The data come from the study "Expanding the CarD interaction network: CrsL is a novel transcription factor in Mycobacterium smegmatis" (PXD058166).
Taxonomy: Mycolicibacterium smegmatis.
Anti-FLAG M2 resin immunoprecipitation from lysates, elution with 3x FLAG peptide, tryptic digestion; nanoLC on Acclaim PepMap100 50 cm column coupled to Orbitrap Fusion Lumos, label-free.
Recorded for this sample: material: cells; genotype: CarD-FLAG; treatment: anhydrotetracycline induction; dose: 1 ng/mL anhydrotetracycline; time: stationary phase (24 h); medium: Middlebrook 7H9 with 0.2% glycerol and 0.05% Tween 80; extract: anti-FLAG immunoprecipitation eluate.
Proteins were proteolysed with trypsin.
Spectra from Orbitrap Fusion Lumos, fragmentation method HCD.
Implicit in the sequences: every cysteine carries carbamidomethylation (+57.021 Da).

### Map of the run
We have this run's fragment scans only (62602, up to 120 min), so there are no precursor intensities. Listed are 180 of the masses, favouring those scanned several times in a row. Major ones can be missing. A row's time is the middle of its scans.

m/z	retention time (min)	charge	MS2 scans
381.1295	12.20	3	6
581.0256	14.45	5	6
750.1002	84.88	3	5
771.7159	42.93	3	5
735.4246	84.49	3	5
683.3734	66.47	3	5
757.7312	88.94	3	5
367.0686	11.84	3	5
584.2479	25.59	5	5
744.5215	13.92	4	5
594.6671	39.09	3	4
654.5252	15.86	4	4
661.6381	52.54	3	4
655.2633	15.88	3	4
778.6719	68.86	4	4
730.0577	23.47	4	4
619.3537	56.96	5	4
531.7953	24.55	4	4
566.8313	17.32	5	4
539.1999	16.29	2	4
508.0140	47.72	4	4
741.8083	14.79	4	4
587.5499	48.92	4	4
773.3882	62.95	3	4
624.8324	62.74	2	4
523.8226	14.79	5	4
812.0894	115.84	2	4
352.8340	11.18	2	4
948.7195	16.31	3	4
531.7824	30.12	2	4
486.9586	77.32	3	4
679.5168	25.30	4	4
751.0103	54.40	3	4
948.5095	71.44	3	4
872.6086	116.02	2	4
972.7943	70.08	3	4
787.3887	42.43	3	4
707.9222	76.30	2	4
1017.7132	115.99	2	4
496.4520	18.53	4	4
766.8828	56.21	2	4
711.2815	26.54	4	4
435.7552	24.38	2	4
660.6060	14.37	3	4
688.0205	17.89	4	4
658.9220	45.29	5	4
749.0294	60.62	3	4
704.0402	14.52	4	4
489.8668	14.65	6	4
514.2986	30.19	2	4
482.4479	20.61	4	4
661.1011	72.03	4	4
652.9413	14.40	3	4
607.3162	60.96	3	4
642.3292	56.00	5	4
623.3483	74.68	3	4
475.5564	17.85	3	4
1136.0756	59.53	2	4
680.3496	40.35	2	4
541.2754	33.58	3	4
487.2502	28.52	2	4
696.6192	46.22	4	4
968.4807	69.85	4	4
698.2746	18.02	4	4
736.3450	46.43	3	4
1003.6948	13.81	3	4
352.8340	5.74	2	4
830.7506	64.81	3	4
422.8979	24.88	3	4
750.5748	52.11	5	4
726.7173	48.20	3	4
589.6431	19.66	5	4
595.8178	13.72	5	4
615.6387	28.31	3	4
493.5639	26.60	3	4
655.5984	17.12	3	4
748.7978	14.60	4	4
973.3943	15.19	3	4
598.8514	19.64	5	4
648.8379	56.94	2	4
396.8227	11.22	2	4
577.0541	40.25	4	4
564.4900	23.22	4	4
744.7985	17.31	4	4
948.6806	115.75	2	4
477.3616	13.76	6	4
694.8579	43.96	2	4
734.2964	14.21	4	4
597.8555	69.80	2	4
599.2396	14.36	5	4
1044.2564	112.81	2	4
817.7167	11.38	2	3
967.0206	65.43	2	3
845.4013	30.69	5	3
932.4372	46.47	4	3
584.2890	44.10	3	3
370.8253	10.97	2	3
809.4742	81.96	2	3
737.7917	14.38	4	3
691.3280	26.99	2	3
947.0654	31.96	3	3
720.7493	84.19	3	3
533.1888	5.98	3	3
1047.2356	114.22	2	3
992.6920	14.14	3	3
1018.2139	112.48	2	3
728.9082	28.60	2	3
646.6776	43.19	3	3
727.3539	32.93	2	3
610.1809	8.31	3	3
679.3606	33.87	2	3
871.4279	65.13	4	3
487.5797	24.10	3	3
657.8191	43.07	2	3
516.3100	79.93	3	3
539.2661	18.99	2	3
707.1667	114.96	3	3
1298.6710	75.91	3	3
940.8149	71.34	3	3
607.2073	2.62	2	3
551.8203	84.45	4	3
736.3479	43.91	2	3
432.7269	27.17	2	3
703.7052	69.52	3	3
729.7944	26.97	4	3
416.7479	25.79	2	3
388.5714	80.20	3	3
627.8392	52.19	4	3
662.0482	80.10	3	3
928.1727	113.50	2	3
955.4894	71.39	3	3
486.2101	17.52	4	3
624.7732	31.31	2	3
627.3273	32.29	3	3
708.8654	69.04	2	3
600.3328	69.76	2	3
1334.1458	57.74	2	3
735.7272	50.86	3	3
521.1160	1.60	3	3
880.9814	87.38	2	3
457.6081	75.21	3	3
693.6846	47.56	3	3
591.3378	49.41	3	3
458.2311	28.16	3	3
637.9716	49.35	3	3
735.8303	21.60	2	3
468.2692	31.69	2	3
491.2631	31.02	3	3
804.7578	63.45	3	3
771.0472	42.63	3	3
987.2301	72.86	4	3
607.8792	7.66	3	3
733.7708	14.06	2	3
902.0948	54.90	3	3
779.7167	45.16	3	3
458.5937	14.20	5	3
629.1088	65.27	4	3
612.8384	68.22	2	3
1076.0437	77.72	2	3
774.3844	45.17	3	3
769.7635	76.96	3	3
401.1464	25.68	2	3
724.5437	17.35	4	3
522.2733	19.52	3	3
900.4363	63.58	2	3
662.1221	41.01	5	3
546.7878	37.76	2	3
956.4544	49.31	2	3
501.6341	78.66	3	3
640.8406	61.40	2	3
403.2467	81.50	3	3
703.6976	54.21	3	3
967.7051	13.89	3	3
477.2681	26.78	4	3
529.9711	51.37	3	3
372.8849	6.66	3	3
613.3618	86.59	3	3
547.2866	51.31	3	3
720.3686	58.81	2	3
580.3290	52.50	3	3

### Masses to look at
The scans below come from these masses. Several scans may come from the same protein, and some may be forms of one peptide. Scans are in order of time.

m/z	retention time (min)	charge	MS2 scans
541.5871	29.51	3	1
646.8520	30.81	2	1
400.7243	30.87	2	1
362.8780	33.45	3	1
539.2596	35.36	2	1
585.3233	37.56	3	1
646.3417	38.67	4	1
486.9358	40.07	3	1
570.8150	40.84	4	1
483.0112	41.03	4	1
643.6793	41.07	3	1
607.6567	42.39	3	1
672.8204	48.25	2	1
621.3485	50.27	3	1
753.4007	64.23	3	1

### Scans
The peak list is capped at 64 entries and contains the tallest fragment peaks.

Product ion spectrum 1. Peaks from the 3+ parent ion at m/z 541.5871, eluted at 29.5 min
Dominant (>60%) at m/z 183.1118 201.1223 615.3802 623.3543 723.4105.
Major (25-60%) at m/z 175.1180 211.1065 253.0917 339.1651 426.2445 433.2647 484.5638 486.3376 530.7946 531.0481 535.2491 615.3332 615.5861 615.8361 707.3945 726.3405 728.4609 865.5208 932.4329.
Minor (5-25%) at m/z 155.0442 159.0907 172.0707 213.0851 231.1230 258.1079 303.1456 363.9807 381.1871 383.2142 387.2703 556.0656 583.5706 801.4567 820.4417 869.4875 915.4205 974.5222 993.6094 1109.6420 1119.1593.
Interpreted peaks: {"175.1180": "y1 +R", "383.2142": "y3 +AH", "932.4329": "y7", "535.2491": "y8^2 +H", "726.3405": "y12^2", "484.5638": "y12^3", "172.0707": "b2 +GN", "155.0442": "b2-17", "159.0907": "imm. W"}
Best match: GNPDGIHWSFEAHR, probability 90%
Source protein: Diglucosylglycerate octanoyltransferase (octT, A0R109)
Apparently also in the isolation window: EVQEVYRAQGVSIHDKHIEVIVR (5+), giving y3 387.2703, y4 486.3376, y5 615.3802, y6 728.4609, y7 865.5208, y8 993.6094

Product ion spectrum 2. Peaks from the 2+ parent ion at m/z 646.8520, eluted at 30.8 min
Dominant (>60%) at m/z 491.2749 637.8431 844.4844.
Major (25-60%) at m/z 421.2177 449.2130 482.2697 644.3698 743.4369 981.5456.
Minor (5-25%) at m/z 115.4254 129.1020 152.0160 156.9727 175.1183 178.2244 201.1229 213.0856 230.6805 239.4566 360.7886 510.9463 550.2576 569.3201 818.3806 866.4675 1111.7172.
Interpreted peaks: no assignments
Best match: no peptide assigned

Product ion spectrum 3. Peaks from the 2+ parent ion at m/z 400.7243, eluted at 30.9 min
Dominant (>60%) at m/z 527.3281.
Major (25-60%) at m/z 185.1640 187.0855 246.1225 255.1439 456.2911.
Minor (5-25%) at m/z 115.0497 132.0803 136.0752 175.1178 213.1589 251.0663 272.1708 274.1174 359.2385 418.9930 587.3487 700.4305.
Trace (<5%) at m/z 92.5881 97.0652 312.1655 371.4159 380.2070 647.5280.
Interpreted peaks: {"175.1178": "y1 +R", "272.1708": "y2 +P", "456.2911": "y4 +AL", "527.3281": "y5 +A", "274.1174": "b2 +SW", "255.1439": "y2-17", "246.1225": "a2"}
Best match: SWAALPR, probability 90%
Source protein: Diglucosylglycerate octanoyltransferase (octT, A0R109)

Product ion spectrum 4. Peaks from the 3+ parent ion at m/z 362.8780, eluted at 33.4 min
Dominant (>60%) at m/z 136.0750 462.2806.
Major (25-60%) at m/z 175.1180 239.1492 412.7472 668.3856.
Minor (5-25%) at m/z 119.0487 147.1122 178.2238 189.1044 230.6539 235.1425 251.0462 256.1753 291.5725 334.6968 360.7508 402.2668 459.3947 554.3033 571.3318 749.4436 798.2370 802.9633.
Interpreted peaks: {"175.1180": "y1 +R", "571.3318": "y4 +PWL", "668.3856": "y5 +P", "334.6968": "y5^2", "412.7472": "y6^2 +R", "462.2806": "y7^2 +V", "554.3033": "y4-17", "235.1425": "a2", "256.1753": "int. VR", "136.0750": "imm. Y"}
Best match: YVRPPWLR, probability 99%
Source protein: Diglucosylglycerate octanoyltransferase (octT, A0R109)

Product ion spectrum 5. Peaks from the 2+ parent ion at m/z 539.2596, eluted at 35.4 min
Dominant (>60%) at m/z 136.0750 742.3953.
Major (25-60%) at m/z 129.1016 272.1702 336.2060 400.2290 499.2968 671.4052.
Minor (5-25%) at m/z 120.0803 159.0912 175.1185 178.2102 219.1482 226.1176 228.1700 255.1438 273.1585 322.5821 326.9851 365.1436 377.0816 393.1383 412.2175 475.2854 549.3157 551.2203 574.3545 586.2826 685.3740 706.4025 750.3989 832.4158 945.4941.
Interpreted peaks: {"175.1185": "y1 +R", "272.1702": "y2 +P", "400.2290": "y3 +Q", "499.2968": "y4 +V", "685.3740": "y5 +W", "742.3953": "y6 +G", "393.1383": "b4", "255.1438": "y2-17", "365.1436": "a4", "226.1176": "int. QP", "136.0750": "imm. Y", "159.0912": "imm. W"}
Best match: DGYGWVQPR, probability 99%
Source protein: Diglucosylglycerate octanoyltransferase (octT, A0R109)

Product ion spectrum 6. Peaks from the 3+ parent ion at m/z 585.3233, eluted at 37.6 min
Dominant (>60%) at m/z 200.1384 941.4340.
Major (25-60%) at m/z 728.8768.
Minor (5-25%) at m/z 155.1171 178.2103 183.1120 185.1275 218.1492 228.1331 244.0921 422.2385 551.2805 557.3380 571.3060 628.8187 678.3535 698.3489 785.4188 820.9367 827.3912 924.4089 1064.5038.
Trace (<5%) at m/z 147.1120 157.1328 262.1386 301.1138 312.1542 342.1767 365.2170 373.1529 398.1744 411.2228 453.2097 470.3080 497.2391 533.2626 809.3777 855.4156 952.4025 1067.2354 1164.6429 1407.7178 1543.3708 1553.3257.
Interpreted peaks: {"571.3060": "y10^2", "628.8187": "y11^2 +D", "678.3535": "y12^2 +V", "728.8768": "y13^2 +T", "785.4188": "y14^2 +L", "820.9367": "y15^2 +A", "185.1275": "b2 +LA", "157.1328": "a2"}
Best match: LALTVDSLAERANPQR, probability 90%
Source protein: DUF3618 domain-containing protein (MSMEI_4632, I7GCU5)
Apparently also in the isolation window: NINEFEGFAK (2+), giving y1 147.1120, y2 218.1492, b2 228.1331, b3 342.1767, y3 365.2170, y4 422.2385, y5 551.2805, y6 698.3489, y7 827.3912, y8 941.4340

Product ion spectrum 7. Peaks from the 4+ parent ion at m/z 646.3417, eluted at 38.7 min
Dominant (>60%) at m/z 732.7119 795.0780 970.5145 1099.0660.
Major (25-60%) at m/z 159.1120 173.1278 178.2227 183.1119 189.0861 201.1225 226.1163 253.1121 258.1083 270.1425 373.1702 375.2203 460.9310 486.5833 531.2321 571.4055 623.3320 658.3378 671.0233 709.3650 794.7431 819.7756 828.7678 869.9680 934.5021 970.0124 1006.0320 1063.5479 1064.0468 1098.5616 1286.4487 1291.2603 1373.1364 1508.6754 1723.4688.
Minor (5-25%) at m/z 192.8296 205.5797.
Interpreted peaks: {"375.2203": "y3 +VEK", "658.3378": "y6 +PAD", "869.9680": "y16^2", "934.5021": "y17^2 +E", "623.3320": "y17^3", "970.0124": "y18^2 +A", "1098.5616": "y21^2 +ADA", "732.7119": "y21^3", "794.7431": "y23^3 +SV", "201.1225": "b2 +VT", "183.1119": "b2-18", "270.1425": "b3-18", "173.1278": "a2", "258.1083": "int. ADA", "373.1702": "int. SVAD", "795.0780": "y23^3+i", "970.5145": "y18^2+i", "1099.0660": "y21^2+i"}
Best match: VTSVADAAENAHYVVVAVKPADVEK, probability 90%
Source protein: Pyrroline-5-carboxylate reductase (proC, I7F763)

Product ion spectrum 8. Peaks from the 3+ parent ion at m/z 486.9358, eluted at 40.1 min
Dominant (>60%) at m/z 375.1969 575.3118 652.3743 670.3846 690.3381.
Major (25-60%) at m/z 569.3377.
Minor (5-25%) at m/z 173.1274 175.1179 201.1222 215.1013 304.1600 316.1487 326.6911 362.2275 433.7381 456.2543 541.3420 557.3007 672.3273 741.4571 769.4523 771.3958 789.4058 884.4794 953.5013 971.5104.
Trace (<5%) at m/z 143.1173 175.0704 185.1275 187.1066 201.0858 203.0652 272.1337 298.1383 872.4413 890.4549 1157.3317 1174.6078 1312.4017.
Interpreted peaks: {"175.1179": "y1 +R", "304.1600": "y2 +E", "375.1969": "y3 +A", "575.3118": "y5 +SL", "690.3381": "y6 +D", "789.4058": "y7 +V", "890.4549": "y8 +T", "272.1337": "b2 +DR", "456.2543": "b4 +LA", "569.3377": "b5 +L", "670.3846": "b6 +T", "769.4523": "b7 +V", "884.4794": "b8 +D", "971.5104": "b9 +S", "557.3007": "y5-18", "672.3273": "y6-18", "771.3958": "y7-18", "872.4413": "y8-18", "652.3743": "b6-18", "326.6911": "b6-18^2", "433.7381": "b8-18^2", "953.5013": "b9-18", "541.3420": "a5", "741.4571": "a7", "173.1274": "int. TV-28", "175.0704": "int. DS-28", "185.1275": "int. LA", "187.1066": "int. VD-28", "201.0858": "int. AE", "201.1222": "int. TV", "203.0652": "int. DS", "215.1013": "int. VD", "298.1383": "int. TVD-18", "316.1487": "int. TVD"}
Best match: DRLALTVDSLAER, probability 99%
Source protein: DUF3618 domain-containing protein (MSMEI_4632, I7GCU5)

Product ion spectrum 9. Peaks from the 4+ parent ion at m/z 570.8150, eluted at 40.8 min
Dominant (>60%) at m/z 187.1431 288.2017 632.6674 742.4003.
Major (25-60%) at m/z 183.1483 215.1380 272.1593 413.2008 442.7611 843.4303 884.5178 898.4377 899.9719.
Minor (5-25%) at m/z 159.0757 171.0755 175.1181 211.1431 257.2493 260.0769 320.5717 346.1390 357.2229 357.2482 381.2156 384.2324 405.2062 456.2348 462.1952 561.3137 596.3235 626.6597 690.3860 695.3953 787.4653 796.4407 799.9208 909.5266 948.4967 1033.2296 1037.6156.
Interpreted peaks: {"175.1181": "y1 +R", "596.3235": "y5", "695.3953": "y6 +V", "796.4407": "y7 +T", "909.5266": "y8 +L", "1037.6156": "y9 +K", "742.4003": "y13^2", "799.9208": "y14^2 +D", "843.4303": "y15^2 +S", "948.4967": "y17^2 +PL", "632.6674": "y17^3", "215.1380": "b2 +TI", "272.1593": "b3 +G", "899.9719": "b17^2", "187.1431": "a2", "183.1483": "int. IP-28", "211.1431": "int. IP", "413.2008": "int. PLSD"}
Best match: TIGIPLSDPEGYKLTVNHAVR, probability 99%
Source protein: ErfK/YbiS/YcfS/YnhG family protein (MSMEI_3449, I7G323)

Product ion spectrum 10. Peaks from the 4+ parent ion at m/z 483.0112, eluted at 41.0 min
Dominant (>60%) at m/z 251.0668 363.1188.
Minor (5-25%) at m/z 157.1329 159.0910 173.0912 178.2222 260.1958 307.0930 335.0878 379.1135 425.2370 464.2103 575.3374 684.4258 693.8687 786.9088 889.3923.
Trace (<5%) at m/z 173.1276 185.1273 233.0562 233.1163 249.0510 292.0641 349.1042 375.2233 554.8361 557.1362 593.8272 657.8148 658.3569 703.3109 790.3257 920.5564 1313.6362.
Interpreted peaks: {"260.1958": "y2 +LK", "375.2233": "y3 +D", "684.4258": "y6 +PLV", "920.5564": "y8 +HV", "593.8272": "y10^2 +EH", "658.3569": "y11^2 +E", "693.8687": "y12^2 +A", "786.9088": "y13^2 +W", "185.1273": "b2 +AI", "157.1329": "a2", "425.2370": "int. PLVD", "159.0910": "imm. W"}
Best match: AITAWAEEHHVPLVDLK, probability 99%
Source protein: Diglucosylglycerate octanoyltransferase (octT, A0R109)

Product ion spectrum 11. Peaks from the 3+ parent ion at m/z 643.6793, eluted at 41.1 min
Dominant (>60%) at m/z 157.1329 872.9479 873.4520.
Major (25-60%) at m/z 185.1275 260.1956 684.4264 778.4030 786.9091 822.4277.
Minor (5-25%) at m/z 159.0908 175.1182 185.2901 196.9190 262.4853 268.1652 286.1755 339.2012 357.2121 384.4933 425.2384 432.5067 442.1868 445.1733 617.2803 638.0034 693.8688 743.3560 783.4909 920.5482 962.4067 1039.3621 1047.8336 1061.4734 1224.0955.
Same neutral mass as scan 10, at another charge and at about the same time. Recurring here: scan 10's b2, y2, y6, y8, y12^2 and y13^2.
Interpreted peaks: {"260.1956": "y2 +LK", "684.4264": "y6", "783.4909": "y7 +V", "920.5482": "y8 +H", "693.8688": "y12^2", "786.9091": "y13^2 +W", "822.4277": "y14^2 +A", "872.9479": "y15^2 +T", "185.1275": "b2 +AI", "286.1755": "b3 +T", "357.2121": "b4 +A", "268.1652": "b3-18", "339.2012": "b4-18", "157.1329": "a2", "638.0034": "precursor-17^3", "425.2384": "int. PLVD", "159.0908": "imm. W", "873.4520": "y15^2+i"}
Best match: AITAWAEEHHVPLVDLK, probability 99%
Source protein: Diglucosylglycerate octanoyltransferase (octT, A0R109)

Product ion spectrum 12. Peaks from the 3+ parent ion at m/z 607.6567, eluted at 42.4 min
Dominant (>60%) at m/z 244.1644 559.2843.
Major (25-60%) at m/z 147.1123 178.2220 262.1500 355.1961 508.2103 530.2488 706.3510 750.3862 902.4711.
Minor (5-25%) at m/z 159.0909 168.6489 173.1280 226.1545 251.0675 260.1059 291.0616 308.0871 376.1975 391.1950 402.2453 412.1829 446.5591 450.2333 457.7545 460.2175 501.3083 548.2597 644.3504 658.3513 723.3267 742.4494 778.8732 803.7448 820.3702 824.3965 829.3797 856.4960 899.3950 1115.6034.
Interpreted peaks: {"262.1500": "y2 +SR", "508.2103": "y4 +MD", "706.3510": "y6 +VV", "902.4711": "y8 +PV", "1115.6034": "b11", "460.2175": "b5-18", "355.1961": "int. KEP"}
Best match: GTFTALAKEPVVVMDSR, probability 80%
Source protein: ErfK/YbiS/YcfS/YnhG family protein (MSMEI_3449, I7G323), if the peptide is right
Apparently also in the isolation window: SKYASGEFFDKYTDQVWEPK (4+), giving y1 147.1123, y2 244.1644, b4 450.2333, y4 559.2843, y5 658.3513, b7 723.3267

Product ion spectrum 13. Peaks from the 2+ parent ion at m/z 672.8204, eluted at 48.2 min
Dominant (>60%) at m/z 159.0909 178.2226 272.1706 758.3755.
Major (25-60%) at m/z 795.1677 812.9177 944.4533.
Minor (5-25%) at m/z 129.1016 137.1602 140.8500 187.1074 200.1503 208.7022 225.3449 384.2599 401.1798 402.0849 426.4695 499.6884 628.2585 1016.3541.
Interpreted peaks: {"272.1706": "y2 +PR", "758.3755": "y7", "944.4533": "y8 +W", "401.1798": "b3 +DVW", "187.1074": "a2", "159.0909": "imm. W"}
Best match: DVWWAATQDPR, probability 75%
Source protein: Diglucosylglycerate octanoyltransferase (octT, A0R109), if the peptide is right

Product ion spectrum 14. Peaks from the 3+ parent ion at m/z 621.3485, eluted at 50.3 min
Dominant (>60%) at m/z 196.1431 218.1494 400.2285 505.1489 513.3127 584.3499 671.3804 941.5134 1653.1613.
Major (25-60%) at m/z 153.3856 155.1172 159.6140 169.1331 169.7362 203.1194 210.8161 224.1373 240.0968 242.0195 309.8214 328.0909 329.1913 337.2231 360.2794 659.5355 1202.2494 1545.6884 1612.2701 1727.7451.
Interpreted peaks: {"329.1913": "y3 +PGR", "400.2285": "y4 +A", "513.3127": "y5 +L", "584.3499": "y6 +A", "671.3804": "y7 +S", "941.5134": "y11", "203.1194": "a2"}
Best match: VMPNAPVIVGGGVSALAPGR, probability 90%
Source protein: Pyrroline-5-carboxylate reductase (proC, I7F763)

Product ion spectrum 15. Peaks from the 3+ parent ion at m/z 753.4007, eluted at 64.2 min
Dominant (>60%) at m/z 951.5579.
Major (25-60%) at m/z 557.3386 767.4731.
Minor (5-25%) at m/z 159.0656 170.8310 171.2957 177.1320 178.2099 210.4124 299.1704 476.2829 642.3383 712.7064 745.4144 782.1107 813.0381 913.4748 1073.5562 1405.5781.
Interpreted peaks: {"557.3386": "y5", "767.4731": "y7 +PL", "951.5579": "y9 +PS", "476.2829": "y9^2", "299.1704": "b4"}
Best match: AGAVVFATSGMDSLPSPLPTALR, probability 60%
Source protein: Diglucosylglycerate octanoyltransferase (octT, A0R109), if the peptide is right

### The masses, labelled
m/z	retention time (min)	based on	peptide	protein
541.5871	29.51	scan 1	GNPDGIHWSFEAHR	octT
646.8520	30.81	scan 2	unknown	-
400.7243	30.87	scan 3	SWAALPR	octT
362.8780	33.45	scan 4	YVRPPWLR	octT
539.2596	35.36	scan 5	DGYGWVQPR	octT
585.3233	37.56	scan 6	LALTVDSLAERANPQR	DUF3618 domain-containing protein (I7GCU5)
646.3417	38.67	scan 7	VTSVADAAENAHYVVVAVKPADVEK	proC
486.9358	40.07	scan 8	DRLALTVDSLAER	DUF3618 domain-containing protein (I7GCU5)
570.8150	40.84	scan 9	TIGIPLSDPEGYKLTVNHAVR	ErfK/YbiS/YcfS/YnhG family protein (I7G323)
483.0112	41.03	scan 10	AITAWAEEHHVPLVDLK	octT
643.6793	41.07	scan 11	AITAWAEEHHVPLVDLK	octT
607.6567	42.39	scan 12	GTFTALAKEPVVVMDSR (uncertain)	ErfK/YbiS/YcfS/YnhG family protein (I7G323), if the peptide is right
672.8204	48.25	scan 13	DVWWAATQDPR (uncertain)	octT, if the peptide is right
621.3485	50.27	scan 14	VMPNAPVIVGGGVSALAPGR	proC
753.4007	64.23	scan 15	AGAVVFATSGMDSLPSPLPTALR (uncertain)	octT, if the peptide is right

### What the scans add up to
- Scans 1, 3, 4, 5, 10 and 11: 5 peptides of Diglucosylglycerate octanoyltransferase (octT, A0R109). These scans cover residues 75-81, 109-116, 121-129, 189-205 and 217-230 of its 252 residues. Scans 13 and 15 may belong here too.
- Scans 6 and 8: 2 peptides of DUF3618 domain-containing protein (MSMEI_4632, I7GCU5). These scans cover residues 33-50 of its 90 residues.
- Scans 7 and 14: 2 peptides of Pyrroline-5-carboxylate reductase (proC, I7F763). These scans cover residues 51-75 and 121-140 of its 286 residues.